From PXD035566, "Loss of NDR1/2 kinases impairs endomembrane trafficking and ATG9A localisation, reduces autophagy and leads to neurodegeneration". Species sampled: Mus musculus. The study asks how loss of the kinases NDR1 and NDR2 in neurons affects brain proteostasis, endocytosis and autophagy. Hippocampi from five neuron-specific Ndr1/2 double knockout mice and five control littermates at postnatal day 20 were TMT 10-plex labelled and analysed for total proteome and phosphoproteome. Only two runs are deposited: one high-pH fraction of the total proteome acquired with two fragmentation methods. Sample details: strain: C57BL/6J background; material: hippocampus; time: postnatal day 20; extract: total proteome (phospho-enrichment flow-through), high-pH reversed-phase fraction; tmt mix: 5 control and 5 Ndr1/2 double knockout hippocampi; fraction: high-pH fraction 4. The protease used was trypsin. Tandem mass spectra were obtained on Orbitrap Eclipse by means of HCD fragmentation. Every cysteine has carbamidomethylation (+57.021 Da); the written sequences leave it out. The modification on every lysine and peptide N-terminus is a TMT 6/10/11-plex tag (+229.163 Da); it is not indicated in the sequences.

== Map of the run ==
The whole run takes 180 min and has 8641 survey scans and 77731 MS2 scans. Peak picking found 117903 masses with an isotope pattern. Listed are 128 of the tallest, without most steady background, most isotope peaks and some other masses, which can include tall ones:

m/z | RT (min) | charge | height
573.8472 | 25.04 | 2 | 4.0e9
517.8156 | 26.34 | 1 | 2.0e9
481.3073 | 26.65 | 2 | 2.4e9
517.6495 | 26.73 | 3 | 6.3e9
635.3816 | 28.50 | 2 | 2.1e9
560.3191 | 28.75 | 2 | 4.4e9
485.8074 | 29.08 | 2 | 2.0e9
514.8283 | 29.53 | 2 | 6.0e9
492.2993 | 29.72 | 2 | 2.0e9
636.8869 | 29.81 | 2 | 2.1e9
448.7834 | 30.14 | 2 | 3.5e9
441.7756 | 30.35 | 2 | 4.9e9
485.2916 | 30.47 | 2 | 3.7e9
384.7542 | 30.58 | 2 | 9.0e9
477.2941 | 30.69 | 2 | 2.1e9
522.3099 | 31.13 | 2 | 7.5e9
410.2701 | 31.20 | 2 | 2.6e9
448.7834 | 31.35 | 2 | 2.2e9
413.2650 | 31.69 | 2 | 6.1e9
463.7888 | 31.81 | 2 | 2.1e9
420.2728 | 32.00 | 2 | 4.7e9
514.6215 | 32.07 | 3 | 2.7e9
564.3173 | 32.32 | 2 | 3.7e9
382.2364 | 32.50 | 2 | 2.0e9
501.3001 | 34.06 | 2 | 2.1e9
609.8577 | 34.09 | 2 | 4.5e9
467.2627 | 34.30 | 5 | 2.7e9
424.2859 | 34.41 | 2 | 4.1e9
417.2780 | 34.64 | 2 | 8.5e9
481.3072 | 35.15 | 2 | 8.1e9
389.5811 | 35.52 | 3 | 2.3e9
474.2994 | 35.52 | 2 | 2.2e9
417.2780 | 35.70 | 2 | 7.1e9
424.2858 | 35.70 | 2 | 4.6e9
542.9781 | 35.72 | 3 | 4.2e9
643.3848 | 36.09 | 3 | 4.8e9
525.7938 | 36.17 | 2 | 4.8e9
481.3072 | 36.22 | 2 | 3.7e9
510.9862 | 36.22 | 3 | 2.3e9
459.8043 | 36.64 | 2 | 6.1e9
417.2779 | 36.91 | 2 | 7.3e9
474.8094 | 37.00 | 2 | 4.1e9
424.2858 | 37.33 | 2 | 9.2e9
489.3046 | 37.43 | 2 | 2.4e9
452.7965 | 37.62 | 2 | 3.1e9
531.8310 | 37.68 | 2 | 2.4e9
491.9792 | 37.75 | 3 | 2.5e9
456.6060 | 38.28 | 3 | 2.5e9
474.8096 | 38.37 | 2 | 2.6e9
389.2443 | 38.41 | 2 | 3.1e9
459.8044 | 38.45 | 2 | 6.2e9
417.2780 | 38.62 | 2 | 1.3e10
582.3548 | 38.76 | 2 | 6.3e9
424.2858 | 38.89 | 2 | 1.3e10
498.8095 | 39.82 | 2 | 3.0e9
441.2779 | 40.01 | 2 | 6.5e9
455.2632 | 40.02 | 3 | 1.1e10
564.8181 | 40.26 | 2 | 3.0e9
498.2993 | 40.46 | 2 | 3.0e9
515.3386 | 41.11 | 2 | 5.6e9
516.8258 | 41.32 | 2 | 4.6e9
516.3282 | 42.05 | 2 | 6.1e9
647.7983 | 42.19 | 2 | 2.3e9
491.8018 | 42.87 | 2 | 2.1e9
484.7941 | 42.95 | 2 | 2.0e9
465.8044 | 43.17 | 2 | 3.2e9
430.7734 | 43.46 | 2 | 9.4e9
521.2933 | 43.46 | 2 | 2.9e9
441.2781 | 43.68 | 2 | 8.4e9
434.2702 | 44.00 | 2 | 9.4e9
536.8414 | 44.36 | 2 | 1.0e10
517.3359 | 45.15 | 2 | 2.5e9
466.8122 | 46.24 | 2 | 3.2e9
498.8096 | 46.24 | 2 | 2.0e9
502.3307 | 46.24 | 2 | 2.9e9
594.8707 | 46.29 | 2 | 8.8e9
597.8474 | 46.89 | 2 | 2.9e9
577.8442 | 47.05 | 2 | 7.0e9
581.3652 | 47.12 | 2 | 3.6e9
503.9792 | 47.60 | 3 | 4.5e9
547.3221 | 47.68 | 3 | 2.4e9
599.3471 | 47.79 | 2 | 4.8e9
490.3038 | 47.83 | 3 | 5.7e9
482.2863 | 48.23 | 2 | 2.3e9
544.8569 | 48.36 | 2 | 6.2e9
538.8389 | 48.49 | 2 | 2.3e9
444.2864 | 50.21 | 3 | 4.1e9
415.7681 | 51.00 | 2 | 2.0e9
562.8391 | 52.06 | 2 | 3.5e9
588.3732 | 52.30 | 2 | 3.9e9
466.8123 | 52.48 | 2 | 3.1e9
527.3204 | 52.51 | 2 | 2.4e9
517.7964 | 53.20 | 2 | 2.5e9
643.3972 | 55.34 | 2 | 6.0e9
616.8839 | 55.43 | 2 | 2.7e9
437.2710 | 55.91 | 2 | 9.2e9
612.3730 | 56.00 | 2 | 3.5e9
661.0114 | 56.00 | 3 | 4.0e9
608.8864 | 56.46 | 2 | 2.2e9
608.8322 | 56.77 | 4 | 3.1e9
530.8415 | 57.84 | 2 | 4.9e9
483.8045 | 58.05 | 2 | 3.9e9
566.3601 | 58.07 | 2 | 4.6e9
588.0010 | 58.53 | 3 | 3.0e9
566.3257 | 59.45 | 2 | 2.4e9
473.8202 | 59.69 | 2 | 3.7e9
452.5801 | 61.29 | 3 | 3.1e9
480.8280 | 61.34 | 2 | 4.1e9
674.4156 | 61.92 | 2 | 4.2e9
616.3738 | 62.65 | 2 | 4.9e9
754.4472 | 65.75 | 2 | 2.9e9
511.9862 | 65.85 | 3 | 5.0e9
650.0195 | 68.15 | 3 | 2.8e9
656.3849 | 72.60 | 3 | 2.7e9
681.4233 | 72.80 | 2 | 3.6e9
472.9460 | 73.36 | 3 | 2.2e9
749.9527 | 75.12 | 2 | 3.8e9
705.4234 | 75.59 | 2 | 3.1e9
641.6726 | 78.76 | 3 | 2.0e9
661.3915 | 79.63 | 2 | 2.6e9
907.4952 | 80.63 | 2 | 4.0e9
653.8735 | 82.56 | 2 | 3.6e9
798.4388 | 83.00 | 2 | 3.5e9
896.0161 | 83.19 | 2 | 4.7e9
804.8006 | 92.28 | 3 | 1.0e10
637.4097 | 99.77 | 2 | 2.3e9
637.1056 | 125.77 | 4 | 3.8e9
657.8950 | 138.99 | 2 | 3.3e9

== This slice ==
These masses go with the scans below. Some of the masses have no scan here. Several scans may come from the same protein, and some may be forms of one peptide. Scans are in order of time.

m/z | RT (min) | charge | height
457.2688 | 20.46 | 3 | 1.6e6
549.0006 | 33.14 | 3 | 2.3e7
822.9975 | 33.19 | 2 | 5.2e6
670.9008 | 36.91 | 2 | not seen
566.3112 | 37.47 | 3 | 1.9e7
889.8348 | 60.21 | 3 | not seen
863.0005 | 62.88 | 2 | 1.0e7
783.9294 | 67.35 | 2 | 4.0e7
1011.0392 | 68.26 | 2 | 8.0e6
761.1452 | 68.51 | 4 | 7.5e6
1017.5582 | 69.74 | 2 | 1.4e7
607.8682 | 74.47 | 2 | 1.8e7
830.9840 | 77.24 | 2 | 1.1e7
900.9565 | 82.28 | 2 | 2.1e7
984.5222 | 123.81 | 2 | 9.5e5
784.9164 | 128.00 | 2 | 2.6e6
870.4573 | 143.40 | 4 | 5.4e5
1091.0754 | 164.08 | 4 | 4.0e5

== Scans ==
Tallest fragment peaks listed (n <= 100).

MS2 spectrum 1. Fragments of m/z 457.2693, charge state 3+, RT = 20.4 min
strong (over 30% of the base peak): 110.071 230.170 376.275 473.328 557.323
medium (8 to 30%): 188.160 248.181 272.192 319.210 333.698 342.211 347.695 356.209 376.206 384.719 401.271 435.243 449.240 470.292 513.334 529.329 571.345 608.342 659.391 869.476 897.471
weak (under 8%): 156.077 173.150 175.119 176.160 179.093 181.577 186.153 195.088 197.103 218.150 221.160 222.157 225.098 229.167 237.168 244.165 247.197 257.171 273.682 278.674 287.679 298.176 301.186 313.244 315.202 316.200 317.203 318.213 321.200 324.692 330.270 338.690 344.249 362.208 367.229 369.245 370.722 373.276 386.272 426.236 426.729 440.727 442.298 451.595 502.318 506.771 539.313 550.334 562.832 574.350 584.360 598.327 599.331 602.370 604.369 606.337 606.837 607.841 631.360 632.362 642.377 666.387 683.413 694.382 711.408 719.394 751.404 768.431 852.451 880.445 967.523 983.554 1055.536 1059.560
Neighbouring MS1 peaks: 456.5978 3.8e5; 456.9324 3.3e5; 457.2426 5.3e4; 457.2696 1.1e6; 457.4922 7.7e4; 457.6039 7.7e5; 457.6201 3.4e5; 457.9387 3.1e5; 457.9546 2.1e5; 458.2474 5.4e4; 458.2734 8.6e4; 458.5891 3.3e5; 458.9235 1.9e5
Annotated peaks: 376.28 -> y1, 473.33 -> y2, 237.17 -> y2^2, 602.37 -> y3, 659.39 -> y4, 386.27 -> b1, 244.17 -> b2^2, 574.35 -> b3, 287.68 -> b3^2, 711.41 -> b4, 356.21 -> b4^2, 768.43 -> b5, 384.72 -> b5^2, 897.47 -> b6, 449.24 -> b6^2, 584.36 -> y3-18, 470.29 -> b2-17, 557.32 -> b3-17, 278.67 -> b3-18^2, 694.38 -> b4-17, 347.70 -> b4-17^2, 751.40 -> b5-17, 376.21 -> b5-17^2, 880.45 -> b6-17, 440.73 -> b6-17^2, 683.41 -> a4, 869.48 -> a6, 451.60 -> parent-17^3, 195.09 -> int HG, 197.10 -> int SH-28, 225.10 -> int SH, 110.07 -> imm(H), 230.17 -> cleaved tag
Proposed peptide: RTSHGEPK - 99%
Protein: LIM and calponin homology domains-containing protein 1 (Limch1, Q3UH68)

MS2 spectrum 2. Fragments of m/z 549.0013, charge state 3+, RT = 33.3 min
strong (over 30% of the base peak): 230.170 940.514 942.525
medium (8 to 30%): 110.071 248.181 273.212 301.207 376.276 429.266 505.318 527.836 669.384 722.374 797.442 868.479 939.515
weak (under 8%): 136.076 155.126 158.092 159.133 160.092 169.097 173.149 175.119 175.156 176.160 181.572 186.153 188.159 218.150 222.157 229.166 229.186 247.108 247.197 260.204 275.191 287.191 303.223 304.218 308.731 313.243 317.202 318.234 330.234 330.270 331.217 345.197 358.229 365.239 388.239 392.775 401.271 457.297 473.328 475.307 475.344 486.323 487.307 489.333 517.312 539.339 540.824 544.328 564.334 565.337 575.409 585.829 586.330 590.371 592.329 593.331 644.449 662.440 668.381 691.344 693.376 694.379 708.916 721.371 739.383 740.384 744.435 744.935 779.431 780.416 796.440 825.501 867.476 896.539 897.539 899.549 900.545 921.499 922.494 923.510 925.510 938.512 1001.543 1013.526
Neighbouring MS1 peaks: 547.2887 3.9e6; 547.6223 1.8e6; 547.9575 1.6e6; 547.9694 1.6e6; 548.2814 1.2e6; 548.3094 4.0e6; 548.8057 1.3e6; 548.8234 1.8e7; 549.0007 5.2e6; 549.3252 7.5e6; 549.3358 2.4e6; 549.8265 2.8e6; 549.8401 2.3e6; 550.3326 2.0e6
Annotated peaks: 376.28 -> y1, 475.34 -> y2, 590.37 -> y3, 1001.54 -> y7, 287.19 -> b1, 644.45 -> b2, 585.83 -> b7^2, 230.17 -> cleaved tag
Proposed peptide: GKPAENDVK - 90%
Protein: Ubiquitin-like domain-containing CTD phosphatase 1 (Ublcp1, Q8BGR9)

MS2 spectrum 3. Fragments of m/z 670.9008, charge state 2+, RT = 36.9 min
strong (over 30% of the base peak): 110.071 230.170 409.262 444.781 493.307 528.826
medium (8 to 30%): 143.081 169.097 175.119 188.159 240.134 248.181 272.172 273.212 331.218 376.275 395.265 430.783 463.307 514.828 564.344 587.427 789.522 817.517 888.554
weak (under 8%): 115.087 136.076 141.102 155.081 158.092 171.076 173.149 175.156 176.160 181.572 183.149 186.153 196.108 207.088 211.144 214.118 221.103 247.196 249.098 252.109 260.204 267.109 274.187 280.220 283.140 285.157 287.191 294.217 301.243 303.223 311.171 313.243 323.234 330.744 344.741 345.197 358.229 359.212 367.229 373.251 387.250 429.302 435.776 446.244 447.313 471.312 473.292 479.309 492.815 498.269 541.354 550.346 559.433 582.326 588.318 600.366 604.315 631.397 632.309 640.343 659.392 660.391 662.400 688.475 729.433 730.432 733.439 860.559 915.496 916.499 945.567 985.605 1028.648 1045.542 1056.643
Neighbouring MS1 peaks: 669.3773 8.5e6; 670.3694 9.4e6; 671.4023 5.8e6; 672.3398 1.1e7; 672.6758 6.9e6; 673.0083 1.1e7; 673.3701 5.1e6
Annotated peaks: no assignments
Proposed peptide: no confident match

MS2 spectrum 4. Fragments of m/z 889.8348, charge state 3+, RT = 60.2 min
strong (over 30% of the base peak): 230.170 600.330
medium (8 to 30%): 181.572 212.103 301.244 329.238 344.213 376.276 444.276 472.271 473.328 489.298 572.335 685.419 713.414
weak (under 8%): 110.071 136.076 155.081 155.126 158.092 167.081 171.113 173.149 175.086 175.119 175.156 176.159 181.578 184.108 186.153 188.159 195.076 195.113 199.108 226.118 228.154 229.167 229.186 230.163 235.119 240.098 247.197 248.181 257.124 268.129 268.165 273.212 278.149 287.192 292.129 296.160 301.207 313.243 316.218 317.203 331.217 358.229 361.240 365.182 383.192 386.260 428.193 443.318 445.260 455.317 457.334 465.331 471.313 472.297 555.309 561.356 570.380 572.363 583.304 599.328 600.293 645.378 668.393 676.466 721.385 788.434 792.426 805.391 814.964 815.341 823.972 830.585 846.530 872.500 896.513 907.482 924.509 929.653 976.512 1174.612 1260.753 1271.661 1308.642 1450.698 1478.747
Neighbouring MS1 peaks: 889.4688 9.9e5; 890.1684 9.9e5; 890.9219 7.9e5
Annotated peaks: 376.28 -> y1, 473.33 -> y2, 830.59 -> y3, 929.65 -> y4, 465.33 -> y4^2, 1260.75 -> y7, 823.97 -> y11^2, 872.50 -> y12^2, 344.21 -> b1, 472.27 -> b2, 600.33 -> b3, 713.41 -> b4, 924.51 -> b6, 455.32 -> y2-18, 814.96 -> y11-18^2, 583.30 -> b3-17, 907.48 -> b6-17, 316.22 -> a1, 444.28 -> a2, 572.34 -> a3, 685.42 -> a4, 896.51 -> a6, 278.15 -> int PPT-18, 296.16 -> int PPT, 383.19 -> int PPTS, 572.36 -> int DVK, 230.17 -> cleaved tag
Proposed peptide: NQQIPNPPTSTSEDVKPK - 99%
Protein: LIM and calponin homology domains-containing protein 1 (Limch1, Q3UH68)

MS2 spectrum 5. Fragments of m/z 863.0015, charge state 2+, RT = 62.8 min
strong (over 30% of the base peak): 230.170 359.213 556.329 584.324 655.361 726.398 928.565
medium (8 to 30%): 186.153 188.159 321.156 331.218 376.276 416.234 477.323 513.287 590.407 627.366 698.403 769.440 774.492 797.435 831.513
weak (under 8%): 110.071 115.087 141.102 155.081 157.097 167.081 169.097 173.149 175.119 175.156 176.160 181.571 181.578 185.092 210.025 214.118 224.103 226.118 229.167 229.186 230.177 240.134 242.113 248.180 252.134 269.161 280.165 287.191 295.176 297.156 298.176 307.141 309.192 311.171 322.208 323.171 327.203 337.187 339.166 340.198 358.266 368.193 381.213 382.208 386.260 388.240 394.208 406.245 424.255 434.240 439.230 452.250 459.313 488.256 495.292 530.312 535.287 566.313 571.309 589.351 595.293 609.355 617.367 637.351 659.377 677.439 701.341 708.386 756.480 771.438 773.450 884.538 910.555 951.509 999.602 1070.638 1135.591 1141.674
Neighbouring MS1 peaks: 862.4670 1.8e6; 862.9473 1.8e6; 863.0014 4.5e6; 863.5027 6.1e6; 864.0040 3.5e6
Annotated peaks: 376.28 -> y1, 477.32 -> y2, 590.41 -> y3, 677.44 -> y4, 774.49 -> y5, 831.51 -> y6, 928.57 -> y7, 999.60 -> y8, 1070.64 -> y9, 1141.67 -> y10, 359.21 -> b1, 416.23 -> b2, 513.29 -> b3, 584.32 -> b4, 655.36 -> b5, 726.40 -> b6, 797.44 -> b7, 951.51 -> b9, 1135.59 -> b11, 358.27 -> y1-18, 459.31 -> y2-18, 756.48 -> y5-18, 910.56 -> y7-18, 566.31 -> b4-18, 637.35 -> b5-18, 708.39 -> b6-18, 331.22 -> a1, 388.24 -> a2, 556.33 -> a4, 627.37 -> a5, 698.40 -> a6, 769.44 -> a7, 141.10 -> int PA-28, 155.08 -> int GP, 157.10 -> int PS-28, 167.08 -> int PS-18, 169.10 -> int PA, 185.09 -> int PS, 214.12 -> int AAA, 224.10 -> int GPS-18, 226.12 -> int GPA, 240.13 -> int PAA, 242.11 -> int GPS, 252.13 -> int PGP, 280.17 -> int PSL-18, 297.16 -> int GPAA, 298.18 -> int PSL, 311.17 -> int PAAA, 323.17 -> int APGP, 339.17 -> int PGPS, 382.21 -> int PAAAA, 452.25 -> int PGPSL, 230.17 -> cleaved tag
Proposed peptide: EGPAAAAPGPSLTK - 99%
Protein: LIM and calponin homology domains-containing protein 1 (Limch1, Q3UH68)

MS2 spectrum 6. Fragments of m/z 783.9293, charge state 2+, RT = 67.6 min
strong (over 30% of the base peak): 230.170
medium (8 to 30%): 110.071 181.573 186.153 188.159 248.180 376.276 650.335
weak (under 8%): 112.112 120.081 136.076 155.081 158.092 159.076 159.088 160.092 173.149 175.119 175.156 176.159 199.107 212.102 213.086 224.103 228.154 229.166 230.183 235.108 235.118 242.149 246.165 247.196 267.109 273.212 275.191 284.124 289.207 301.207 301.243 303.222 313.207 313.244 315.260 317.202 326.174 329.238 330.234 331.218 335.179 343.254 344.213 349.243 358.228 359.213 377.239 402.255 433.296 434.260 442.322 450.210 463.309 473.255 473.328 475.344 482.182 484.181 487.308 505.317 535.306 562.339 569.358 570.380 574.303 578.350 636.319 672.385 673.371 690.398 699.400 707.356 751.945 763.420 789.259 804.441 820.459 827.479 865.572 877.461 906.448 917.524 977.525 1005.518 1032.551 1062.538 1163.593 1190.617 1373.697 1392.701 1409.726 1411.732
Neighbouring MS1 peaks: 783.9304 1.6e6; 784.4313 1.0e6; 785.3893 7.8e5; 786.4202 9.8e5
Annotated peaks: 376.28 -> y1, 505.32 -> y2, 562.34 -> y3, 690.40 -> y4, 804.44 -> y5, 917.52 -> y6, 1032.55 -> y7, 1190.62 -> y9, 377.24 -> b1, 434.26 -> b2, 535.31 -> b3, 650.34 -> b4, 763.42 -> b5, 877.46 -> b6, 1005.52 -> b7, 1062.54 -> b8, 487.31 -> y2-18, 672.39 -> y4-18, 673.37 -> y4-17, 349.24 -> a1, 977.53 -> a7, 120.08 -> imm(F), 230.17 -> cleaved tag
Proposed peptide: FGTDLNQGEK - 99%
Protein: Striatin-4 (Strn4, P58404)

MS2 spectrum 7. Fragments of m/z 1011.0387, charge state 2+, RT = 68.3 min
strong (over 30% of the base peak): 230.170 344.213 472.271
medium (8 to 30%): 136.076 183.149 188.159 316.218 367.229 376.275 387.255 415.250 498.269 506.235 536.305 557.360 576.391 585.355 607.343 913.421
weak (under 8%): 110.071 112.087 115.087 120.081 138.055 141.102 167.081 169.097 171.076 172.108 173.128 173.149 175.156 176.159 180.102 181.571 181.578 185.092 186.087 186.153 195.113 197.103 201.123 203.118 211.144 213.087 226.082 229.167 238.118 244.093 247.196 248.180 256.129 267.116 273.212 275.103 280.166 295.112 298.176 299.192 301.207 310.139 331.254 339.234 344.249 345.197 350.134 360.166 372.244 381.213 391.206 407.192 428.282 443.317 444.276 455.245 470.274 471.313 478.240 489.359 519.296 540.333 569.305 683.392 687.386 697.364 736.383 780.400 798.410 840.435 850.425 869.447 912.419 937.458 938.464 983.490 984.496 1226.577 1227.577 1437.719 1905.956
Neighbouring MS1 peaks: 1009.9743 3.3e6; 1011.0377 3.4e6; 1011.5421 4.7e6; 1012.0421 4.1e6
Annotated peaks: 376.28 -> y1, 536.31 -> y2, 607.34 -> y3, 736.38 -> y4, 850.43 -> y5, 937.46 -> y6, 1226.58 -> y9, 344.21 -> b1, 415.25 -> b2, 472.27 -> b3, 585.36 -> b4, 455.25 -> b3-17, 316.22 -> a1, 387.26 -> a2, 444.28 -> a3, 557.36 -> a4, 280.17 -> int PLS-18, 298.18 -> int PLS, 230.17 -> cleaved tag, 938.46 -> y6 isotope
Proposed peptide: NAGLPLSTTSNEACK - 99%
Protein: Tetratricopeptide repeat protein 38 (Ttc38, A3KMP2)

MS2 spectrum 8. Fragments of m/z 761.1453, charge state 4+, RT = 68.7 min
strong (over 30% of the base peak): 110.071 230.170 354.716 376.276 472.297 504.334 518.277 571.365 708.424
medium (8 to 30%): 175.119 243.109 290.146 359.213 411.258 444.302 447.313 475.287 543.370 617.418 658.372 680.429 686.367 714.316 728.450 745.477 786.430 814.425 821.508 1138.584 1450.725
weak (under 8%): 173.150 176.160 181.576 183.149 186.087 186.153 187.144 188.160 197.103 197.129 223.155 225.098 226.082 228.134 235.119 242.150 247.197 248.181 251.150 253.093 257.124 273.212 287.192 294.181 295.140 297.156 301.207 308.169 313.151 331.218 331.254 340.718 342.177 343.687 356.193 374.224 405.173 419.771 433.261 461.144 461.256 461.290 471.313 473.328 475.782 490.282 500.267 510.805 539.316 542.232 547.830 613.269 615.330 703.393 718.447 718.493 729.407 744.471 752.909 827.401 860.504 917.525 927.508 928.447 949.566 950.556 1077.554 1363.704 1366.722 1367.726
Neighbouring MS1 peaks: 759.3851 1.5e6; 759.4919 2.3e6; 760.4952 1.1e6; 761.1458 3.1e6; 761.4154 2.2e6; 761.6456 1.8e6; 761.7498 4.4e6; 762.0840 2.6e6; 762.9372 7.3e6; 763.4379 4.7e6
Annotated peaks: 175.12 -> y1, 290.15 -> y2, 405.17 -> y3, 542.23 -> y4, 613.27 -> y5, 714.32 -> y6, 827.40 -> y7, 928.45 -> y8, 1138.58 -> y10, 1450.73 -> y13, 287.19 -> b1, 374.22 -> b2, 461.26 -> b3, 518.28 -> b4, 615.33 -> b5, 686.37 -> b6, 814.43 -> b7, 927.51 -> b8, 500.27 -> b4-18, 433.26 -> a3, 490.28 -> a4, 658.37 -> a6, 786.43 -> a7, 295.14 -> int PSQ-18, 297.16 -> int PAQ, 313.15 -> int PSQ, 342.18 -> int NQV, 356.19 -> int QIN, 110.07 -> imm(H), 230.17 -> cleaved tag
Proposed peptide: GSSGPAQINQVVSHPSQPLTITAHDDR - 99%
Protein: Striatin-4 (Strn4, P58404)

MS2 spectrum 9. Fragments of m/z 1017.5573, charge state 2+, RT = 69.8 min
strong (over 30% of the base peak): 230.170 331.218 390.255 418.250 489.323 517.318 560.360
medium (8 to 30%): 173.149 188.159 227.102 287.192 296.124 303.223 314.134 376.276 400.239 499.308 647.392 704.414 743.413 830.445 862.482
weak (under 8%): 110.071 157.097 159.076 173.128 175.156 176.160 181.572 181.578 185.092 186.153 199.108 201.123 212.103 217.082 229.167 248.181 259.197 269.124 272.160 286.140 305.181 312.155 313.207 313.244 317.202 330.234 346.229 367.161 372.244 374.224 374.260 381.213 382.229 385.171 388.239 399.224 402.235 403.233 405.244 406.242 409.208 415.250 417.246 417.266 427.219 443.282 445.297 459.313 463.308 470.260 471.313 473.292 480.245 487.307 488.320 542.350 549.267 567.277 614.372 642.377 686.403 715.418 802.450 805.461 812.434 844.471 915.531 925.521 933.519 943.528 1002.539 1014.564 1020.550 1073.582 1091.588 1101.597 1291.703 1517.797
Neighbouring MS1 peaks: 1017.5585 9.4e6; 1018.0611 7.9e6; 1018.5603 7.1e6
Annotated peaks: 376.28 -> y1, 463.31 -> y2, 560.36 -> y3, 647.39 -> y4, 704.41 -> y5, 805.46 -> y6, 862.48 -> y7, 933.52 -> y8, 1020.55 -> y9, 1091.59 -> y10, 1291.70 -> y12, 1517.80 -> y14, 331.22 -> b1, 418.25 -> b2, 517.32 -> b3, 614.37 -> b4, 743.41 -> b5, 830.45 -> b6, 943.53 -> b7, 1014.56 -> b8, 1101.60 -> b9, 445.30 -> y2-18, 542.35 -> y3-18, 686.40 -> y5-18, 844.47 -> y7-18, 1002.54 -> y9-18, 1073.58 -> y10-18, 400.24 -> b2-18, 499.31 -> b3-18, 812.43 -> b6-18, 925.52 -> b7-18, 303.22 -> a1, 390.26 -> a2, 489.32 -> a3, 715.42 -> a5, 802.45 -> a6, 915.53 -> a7, 157.10 -> int SP-28, 159.08 -> int AS, 173.13 -> int SI-28, 185.09 -> int SP, 199.11 -> int PE-28, 201.12 -> int SI, 217.08 -> int ES, 227.10 -> int PE, 272.16 -> int SIA, 296.12 -> int PES-18, 314.13 -> int PES, 427.22 -> int PESI, 230.17 -> cleaved tag
Proposed peptide: TSVPESIASAGTGSPSK - 99%
Protein: LIM and calponin homology domains-containing protein 1 (Limch1, Q3UH68)

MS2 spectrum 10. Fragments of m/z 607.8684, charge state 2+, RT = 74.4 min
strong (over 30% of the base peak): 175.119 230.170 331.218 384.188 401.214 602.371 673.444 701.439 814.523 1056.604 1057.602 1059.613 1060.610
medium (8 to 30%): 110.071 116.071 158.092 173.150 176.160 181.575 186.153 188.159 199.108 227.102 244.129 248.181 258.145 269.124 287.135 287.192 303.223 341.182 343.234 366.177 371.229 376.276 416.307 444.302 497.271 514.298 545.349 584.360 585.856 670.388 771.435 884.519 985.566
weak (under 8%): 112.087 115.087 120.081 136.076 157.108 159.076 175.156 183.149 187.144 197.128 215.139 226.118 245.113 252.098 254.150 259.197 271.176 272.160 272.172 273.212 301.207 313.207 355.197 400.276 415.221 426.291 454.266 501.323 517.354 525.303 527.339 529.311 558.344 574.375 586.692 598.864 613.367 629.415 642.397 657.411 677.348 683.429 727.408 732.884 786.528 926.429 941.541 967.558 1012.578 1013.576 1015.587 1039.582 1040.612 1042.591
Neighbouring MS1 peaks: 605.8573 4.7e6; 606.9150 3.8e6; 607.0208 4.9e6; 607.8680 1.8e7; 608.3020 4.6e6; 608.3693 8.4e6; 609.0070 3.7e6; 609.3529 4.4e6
Annotated peaks: 175.12 -> y1, 401.21 -> y3, 514.30 -> y4, 613.37 -> y5, 670.39 -> y6, 771.44 -> y7, 884.52 -> y8, 331.22 -> b1, 444.30 -> b2, 545.35 -> b3, 602.37 -> b4, 701.44 -> b5, 814.52 -> b6, 1040.61 -> b8, 157.11 -> y1-18, 158.09 -> y1-17, 287.14 -> y2-17, 384.19 -> y3-17, 497.27 -> y4-17, 426.29 -> b2-18, 527.34 -> b3-18, 584.36 -> b4-18, 683.43 -> b5-18, 303.22 -> a1, 416.31 -> a2, 517.35 -> a3, 574.38 -> a4, 673.44 -> a5, 786.53 -> a6, 598.86 -> parent-18^2, 159.08 -> int TG, 187.14 -> int LT-28, 197.13 -> int LT-18, 199.11 -> int PE-28, 215.14 -> int LT, 227.10 -> int PE, 254.15 -> int LTG-18, 258.15 -> int TGV, 272.16 -> int LTG, 371.23 -> int LTGV, 112.09 -> imm(R-17), 230.17 -> cleaved tag
Proposed peptide: TLTGVLPER - 99%
Protein: Ubiquitin-like domain-containing CTD phosphatase 1 (Ublcp1, Q8BGR9)

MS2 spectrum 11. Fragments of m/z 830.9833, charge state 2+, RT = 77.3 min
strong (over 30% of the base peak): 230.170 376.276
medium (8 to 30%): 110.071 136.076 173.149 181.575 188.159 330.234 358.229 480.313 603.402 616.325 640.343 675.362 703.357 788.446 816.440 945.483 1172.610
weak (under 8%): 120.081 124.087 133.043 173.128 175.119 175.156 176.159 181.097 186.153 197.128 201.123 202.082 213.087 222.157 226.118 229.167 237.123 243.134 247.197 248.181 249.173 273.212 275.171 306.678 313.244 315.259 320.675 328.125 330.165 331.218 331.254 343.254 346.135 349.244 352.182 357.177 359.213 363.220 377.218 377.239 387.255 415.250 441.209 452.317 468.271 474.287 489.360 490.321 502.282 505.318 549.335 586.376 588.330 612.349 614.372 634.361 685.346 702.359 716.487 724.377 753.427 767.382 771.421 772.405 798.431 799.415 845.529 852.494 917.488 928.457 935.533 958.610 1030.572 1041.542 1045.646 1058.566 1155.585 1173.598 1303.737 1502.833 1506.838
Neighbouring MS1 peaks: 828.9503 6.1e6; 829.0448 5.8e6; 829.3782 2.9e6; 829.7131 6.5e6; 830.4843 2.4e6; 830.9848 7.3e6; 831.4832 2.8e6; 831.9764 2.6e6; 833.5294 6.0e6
Annotated peaks: 376.28 -> y1, 489.36 -> y2, 603.40 -> y3, 716.49 -> y4, 845.53 -> y5, 958.61 -> y6, 1045.65 -> y7, 1303.74 -> y10, 358.23 -> b1, 415.25 -> b2, 502.28 -> b3, 616.33 -> b4, 703.36 -> b5, 816.44 -> b6, 945.48 -> b7, 1058.57 -> b8, 1172.61 -> b9, 586.38 -> y3-17, 685.35 -> b5-18, 798.43 -> b6-18, 799.42 -> b6-17, 928.46 -> b7-17, 1041.54 -> b8-17, 1155.59 -> b9-17, 330.23 -> a1, 387.26 -> a2, 474.29 -> a3, 588.33 -> a4, 675.36 -> a5, 788.45 -> a6, 917.49 -> a7, 1030.57 -> a8, 330.17 -> int SIE, 346.14 -> int GSNS, 357.18 -> int EIN, 230.17 -> cleaved tag
Proposed peptide: QGSNSIEINIK - 99%
Protein: LIM and calponin homology domains-containing protein 1 (Limch1, Q3UH68)

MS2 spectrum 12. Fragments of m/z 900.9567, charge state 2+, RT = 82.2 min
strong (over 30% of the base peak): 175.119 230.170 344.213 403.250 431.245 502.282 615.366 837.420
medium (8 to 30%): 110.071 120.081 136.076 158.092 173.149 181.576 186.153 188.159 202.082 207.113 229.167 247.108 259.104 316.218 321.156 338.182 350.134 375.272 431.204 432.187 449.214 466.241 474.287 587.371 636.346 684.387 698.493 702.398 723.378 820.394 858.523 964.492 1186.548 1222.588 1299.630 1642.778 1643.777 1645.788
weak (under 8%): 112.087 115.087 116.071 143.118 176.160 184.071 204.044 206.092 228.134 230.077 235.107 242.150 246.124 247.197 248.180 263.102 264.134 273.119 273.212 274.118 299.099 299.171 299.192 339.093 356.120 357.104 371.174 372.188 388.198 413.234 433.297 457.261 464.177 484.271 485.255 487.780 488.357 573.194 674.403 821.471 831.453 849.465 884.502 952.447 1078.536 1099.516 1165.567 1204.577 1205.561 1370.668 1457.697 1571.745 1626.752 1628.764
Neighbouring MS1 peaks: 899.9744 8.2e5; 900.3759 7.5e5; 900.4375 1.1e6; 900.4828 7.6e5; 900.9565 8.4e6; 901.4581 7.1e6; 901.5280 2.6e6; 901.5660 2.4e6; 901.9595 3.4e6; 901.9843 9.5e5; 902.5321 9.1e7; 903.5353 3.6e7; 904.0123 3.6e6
Annotated peaks: 175.12 -> y1, 338.18 -> y2, 466.24 -> y3, 636.35 -> y5, 723.38 -> y6, 837.42 -> y7, 952.45 -> y8, 1099.52 -> y9, 1186.55 -> y10, 1299.63 -> y11, 1370.67 -> y12, 1457.70 -> y13, 344.21 -> b1, 431.25 -> b2, 502.28 -> b3, 615.37 -> b4, 702.40 -> b5, 849.47 -> b6, 964.49 -> b7, 1078.54 -> b8, 1165.57 -> b9, 1222.59 -> b10, 158.09 -> y1-17, 321.16 -> y2-17, 449.21 -> y3-17, 820.39 -> y7-17, 413.23 -> b2-18, 484.27 -> b3-18, 485.26 -> b3-17, 684.39 -> b5-18, 831.45 -> b6-18, 1204.58 -> b10-18, 1205.56 -> b10-17, 316.22 -> a1, 403.25 -> a2, 474.29 -> a3, 587.37 -> a4, 674.40 -> a5, 821.47 -> a6, 184.07 -> int NS-18, 202.08 -> int NS, 207.11 -> int SF-28, 230.08 -> int DN, 235.11 -> int SF, 242.15 -> int IQ, 259.10 -> int NSG, 263.10 -> int FD, 299.17 -> int GIQ, 350.13 -> int SFD, 372.19 -> int NSGI, 464.18 -> int SFDN, 112.09 -> imm(R-17), 120.08 -> imm(F), 136.08 -> imm(Y), 230.17 -> cleaved tag
Proposed peptide: NSAISFDNSGIQYR - 99%
Protein: Gamma-aminobutyric acid receptor subunit beta-3 (Gabrb3, P63080)

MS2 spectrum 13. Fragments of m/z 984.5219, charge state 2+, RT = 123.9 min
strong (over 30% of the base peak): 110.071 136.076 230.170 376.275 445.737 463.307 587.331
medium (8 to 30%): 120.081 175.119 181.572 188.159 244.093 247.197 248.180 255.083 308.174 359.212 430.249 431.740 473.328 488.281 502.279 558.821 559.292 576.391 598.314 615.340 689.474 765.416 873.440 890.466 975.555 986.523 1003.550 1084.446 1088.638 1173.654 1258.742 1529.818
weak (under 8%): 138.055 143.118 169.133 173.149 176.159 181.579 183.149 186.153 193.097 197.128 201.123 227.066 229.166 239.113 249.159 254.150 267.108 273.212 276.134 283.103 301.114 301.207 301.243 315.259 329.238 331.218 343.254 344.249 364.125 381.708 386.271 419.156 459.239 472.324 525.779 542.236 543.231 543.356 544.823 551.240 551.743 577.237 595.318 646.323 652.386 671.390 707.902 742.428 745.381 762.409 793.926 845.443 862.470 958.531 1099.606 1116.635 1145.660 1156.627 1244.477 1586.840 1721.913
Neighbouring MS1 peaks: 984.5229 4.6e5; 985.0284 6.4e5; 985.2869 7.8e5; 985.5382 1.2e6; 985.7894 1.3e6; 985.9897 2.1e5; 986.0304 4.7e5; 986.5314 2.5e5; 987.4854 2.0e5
Annotated peaks: 386.27 -> b1, 615.34 -> b3, 762.41 -> b4, 890.47 -> b5, 1003.55 -> b6, 1116.64 -> b7, 558.82 -> b7^2, 1173.65 -> b8, 587.33 -> b8^2, 707.90 -> b10^2, 1529.82 -> b11, 765.42 -> b11^2, 1586.84 -> b12, 793.93 -> b12^2, 201.12 -> y2-18, 598.31 -> b3-17, 745.38 -> b4-17, 873.44 -> b5-17, 986.52 -> b6-17, 1099.61 -> b7-17, 1156.63 -> b8-17, 862.47 -> a5, 975.56 -> a6, 1088.64 -> a7, 1145.66 -> a8, 301.11 -> int QDG, 120.08 -> imm(F), 136.08 -> imm(Y), 230.17 -> cleaved tag
Proposed peptide: RNDFQLIGIQDGYLS - 99%
Protein: Eukaryotic translation initiation factor 5A-1 (Eif5a, P63242)

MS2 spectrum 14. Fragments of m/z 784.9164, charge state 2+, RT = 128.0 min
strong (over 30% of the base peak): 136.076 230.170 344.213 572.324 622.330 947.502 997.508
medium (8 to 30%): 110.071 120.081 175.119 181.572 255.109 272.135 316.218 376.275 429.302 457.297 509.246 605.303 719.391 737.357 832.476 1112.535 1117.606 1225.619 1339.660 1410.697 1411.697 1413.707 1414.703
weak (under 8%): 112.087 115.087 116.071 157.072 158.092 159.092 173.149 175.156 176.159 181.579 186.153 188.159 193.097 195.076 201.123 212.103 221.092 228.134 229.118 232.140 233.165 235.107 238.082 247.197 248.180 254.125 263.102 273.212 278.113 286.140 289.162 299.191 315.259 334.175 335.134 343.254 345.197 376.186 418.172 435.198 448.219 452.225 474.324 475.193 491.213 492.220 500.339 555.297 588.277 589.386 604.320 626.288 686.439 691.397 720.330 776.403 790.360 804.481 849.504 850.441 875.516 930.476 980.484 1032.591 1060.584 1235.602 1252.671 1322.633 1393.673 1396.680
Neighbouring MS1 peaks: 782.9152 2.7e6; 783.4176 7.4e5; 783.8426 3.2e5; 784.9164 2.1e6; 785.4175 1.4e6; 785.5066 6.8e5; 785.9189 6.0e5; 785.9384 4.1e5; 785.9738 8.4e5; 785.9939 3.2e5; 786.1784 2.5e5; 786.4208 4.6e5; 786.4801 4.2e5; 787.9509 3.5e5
Annotated peaks: 175.12 -> y1, 289.16 -> y2, 452.23 -> y3, 509.25 -> y4, 622.33 -> y5, 737.36 -> y6, 850.44 -> y7, 997.51 -> y8, 1112.54 -> y9, 1225.62 -> y10, 344.21 -> b1, 457.30 -> b2, 572.32 -> b3, 719.39 -> b4, 832.48 -> b5, 947.50 -> b6, 1060.58 -> b7, 1117.61 -> b8, 158.09 -> y1-17, 272.14 -> y2-17, 435.20 -> y3-17, 492.22 -> y4-17, 605.30 -> y5-17, 720.33 -> y6-17, 980.48 -> y8-17, 555.30 -> b3-17, 930.48 -> b6-17, 316.22 -> a1, 429.30 -> a2, 691.40 -> a4, 804.48 -> a5, 1032.59 -> a7, 776.40 -> parent-17^2, 193.10 -> int GY-28, 201.12 -> int LD-28, 221.09 -> int GY, 229.12 -> int LD, 235.11 -> int DF-28, 263.10 -> int DF, 278.11 -> int YN, 286.14 -> int DLG, 334.18 -> int LGY, 335.13 -> int GYN, 376.19 -> int LDF, 448.22 -> int LGYN, 491.21 -> int DFLD, 112.09 -> imm(R-17), 120.08 -> imm(F), 136.08 -> imm(Y), 230.17 -> cleaved tag
Proposed peptide: NLDFLDLGYNR - 99%
Protein: Leucine-rich repeat transmembrane neuronal protein 4 (Lrrtm4, Q80XG9)

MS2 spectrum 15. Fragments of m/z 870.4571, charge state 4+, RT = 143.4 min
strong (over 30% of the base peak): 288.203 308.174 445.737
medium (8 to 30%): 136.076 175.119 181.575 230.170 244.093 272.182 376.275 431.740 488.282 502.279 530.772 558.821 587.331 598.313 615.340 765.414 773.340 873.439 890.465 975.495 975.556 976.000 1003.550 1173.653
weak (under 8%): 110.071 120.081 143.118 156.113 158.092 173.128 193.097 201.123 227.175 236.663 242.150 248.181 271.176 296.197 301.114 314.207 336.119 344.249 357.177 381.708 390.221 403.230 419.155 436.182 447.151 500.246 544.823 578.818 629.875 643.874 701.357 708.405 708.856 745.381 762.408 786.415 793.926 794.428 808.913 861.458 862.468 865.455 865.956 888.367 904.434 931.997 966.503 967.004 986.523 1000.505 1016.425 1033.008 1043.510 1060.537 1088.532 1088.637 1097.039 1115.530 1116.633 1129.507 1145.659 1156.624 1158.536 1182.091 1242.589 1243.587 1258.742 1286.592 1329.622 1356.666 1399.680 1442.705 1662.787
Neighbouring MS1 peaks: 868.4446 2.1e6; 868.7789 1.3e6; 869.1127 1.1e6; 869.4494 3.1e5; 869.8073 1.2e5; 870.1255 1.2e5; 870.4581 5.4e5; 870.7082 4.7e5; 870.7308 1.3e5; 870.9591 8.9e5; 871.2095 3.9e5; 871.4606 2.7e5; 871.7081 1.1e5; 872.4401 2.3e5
Compared with scan 13, the neutral mass is about 1510.77 Da heavier. Recurring here: scan 13's b5, b6, b7, b7^2, b8, b8^2, b11^2 and b12^2.
Annotated peaks: 175.12 -> y1, 288.20 -> y2, 403.23 -> y3, 1060.54 -> y9, 530.77 -> y9^2, 708.86 -> y12^2, 808.91 -> y14^2, 865.46 -> y15^2, 975.50 -> y17^2, 1033.01 -> y18^2, 1097.04 -> y19^2, 1182.09 -> y21^2, 615.34 -> b3, 308.17 -> b3^2, 762.41 -> b4, 381.71 -> b4^2, 890.47 -> b5, 445.74 -> b5^2, 1003.55 -> b6, 502.28 -> b6^2, 1116.63 -> b7, 558.82 -> b7^2, 1173.65 -> b8, 587.33 -> b8^2, 643.87 -> b9^2, 765.41 -> b11^2, 793.93 -> b12^2, 932.00 -> b14^2, 158.09 -> y1-17, 271.18 -> y2-17, 1043.51 -> y9-17, 1158.54 -> y10-17, 1286.59 -> y11-17, 1399.68 -> y12-17, 1088.53 -> y19-17^2, 242.15 -> b2-17^2, 598.31 -> b3-17, 745.38 -> b4-17, 873.44 -> b5-17, 986.52 -> b6-17, 1156.62 -> b8-17, 578.82 -> b8-17^2, 966.50 -> b15-18^2, 967.00 -> b15-17^2, 862.47 -> a5, 975.56 -> a6, 1088.64 -> a7, 1145.66 -> a8, 865.96 -> parent-18^4, 173.13 -> int LS-28, 201.12 -> int LS, 227.18 -> int LI, 244.09 -> int QD, 296.20 -> int LSL-18, 301.11 -> int QDG, 314.21 -> int LSL, 336.12 -> int DGY, 357.18 -> int IQD, 500.25 -> int VRED, 120.08 -> imm(F), 136.08 -> imm(Y), 230.17 -> cleaved tag, 794.43 -> b12^2 isotope, 976.00 -> y17^2 isotope
Proposed peptide: RNDFQLIGIQDGYLSLLQDSGEVREDLR - 99%
Protein: Eukaryotic translation initiation factor 5A-1 (Eif5a, P63242)

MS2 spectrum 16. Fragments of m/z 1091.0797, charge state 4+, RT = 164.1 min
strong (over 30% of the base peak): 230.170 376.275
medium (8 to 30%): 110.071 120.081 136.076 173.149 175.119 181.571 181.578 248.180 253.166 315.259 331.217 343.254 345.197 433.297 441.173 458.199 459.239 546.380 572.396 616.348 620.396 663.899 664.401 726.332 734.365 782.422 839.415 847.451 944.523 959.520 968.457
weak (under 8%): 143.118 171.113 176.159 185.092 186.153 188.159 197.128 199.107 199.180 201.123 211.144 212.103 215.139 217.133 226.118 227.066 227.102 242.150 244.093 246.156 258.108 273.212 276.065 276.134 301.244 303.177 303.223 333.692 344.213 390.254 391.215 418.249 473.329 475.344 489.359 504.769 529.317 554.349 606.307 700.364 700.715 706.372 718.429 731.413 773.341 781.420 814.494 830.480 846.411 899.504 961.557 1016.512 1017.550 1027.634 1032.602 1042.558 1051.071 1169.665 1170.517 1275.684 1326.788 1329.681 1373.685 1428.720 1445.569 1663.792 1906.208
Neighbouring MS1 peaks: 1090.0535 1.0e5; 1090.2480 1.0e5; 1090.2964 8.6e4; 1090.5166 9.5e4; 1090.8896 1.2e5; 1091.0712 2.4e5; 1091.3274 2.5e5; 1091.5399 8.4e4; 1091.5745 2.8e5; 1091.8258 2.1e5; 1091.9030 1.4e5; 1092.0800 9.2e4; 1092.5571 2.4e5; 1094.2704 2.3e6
Annotated peaks: 376.28 -> y1, 433.30 -> y2, 546.38 -> y3, 718.43 -> y5, 944.52 -> y7, 1326.79 -> y10, 663.90 -> y10^2, 344.21 -> b1, 459.24 -> b2, 606.31 -> b3, 734.37 -> b4, 847.45 -> b5, 1017.55 -> b7, 1275.68 -> y21-18^2, 706.37 -> a4, 120.08 -> imm(F), 136.08 -> imm(Y), 230.17 -> cleaved tag, 664.40 -> y10^2 isotope
Proposed peptide: NDFQLIGIQDGYLSLLQDSGEVREDLRLPEGDLGK - 90%
Protein: Eukaryotic translation initiation factor 5A-1 (Eif5a, P63242)
Likely co-fragmented peptide: DM(ox)SFLESDCDEQLLITVAFNQPVK (3+, m/z 1091.88): 475.34 -> y2, 572.40 -> y3, 726.33 -> b4, 814.49 -> y5, 839.42 -> b5, 968.46 -> b6, 1032.60 -> y7, 1170.52 -> b8, 1445.57 -> b10

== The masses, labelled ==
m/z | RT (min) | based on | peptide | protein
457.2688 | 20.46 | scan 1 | RTSHGEPK | Limch1
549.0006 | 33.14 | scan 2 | GKPAENDVK | Ublcp1
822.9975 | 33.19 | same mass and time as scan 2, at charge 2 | GKPAENDVK | Ublcp1
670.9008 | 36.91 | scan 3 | unassigned | -
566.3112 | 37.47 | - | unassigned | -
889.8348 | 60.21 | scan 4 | NQQIPNPPTSTSEDVKPK | Limch1
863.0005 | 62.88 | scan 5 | EGPAAAAPGPSLTK | Limch1
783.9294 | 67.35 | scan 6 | FGTDLNQGEK | Strn4
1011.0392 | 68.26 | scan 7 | NAGLPLSTTSNEACK | Ttc38
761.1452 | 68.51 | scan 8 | GSSGPAQINQVVSHPSQPLTITAHDDR | Strn4
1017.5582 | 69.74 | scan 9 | TSVPESIASAGTGSPSK | Limch1
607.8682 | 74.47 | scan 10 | TLTGVLPER | Ublcp1
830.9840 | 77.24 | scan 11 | QGSNSIEINIK | Limch1
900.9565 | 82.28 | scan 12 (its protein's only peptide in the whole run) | NSAISFDNSGIQYR | Gabrb3 (rests on one peptide)
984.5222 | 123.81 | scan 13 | RNDFQLIGIQDGYLS | Eif5a
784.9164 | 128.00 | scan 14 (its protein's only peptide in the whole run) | NLDFLDLGYNR | Lrrtm4 (rests on one peptide)
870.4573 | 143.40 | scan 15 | RNDFQLIGIQDGYLSLLQDSGEVREDLR | Eif5a
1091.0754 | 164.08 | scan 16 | NDFQLIGIQDGYLSLLQDSGEVREDLRLPEGDLGK | Eif5a

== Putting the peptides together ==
- Scans 1, 4, 5, 9 and 11: 5 peptides of LIM and calponin homology domains-containing protein 1 (Limch1, Q3UH68). These scans cover residues 254-261, 510-526, 577-590, 609-619 and 942-959 of its 1057 residues.
- Scans 2 and 10: 2 peptides of Ubiquitin-like domain-containing CTD phosphatase 1 (Ublcp1, Q8BGR9). These scans cover residues 34-42 and 52-60 of its 318 residues.
- Scans 6 and 8: 2 peptides of Striatin-4 (Strn4, P58404). These scans cover residues 137-146 and 640-666 of its 760 residues.
- Scans 13, 15 and 16: 3 peptides of Eukaryotic translation initiation factor 5A-1 (Eif5a, P63242). These scans cover residues 86-121 of its 154 residues.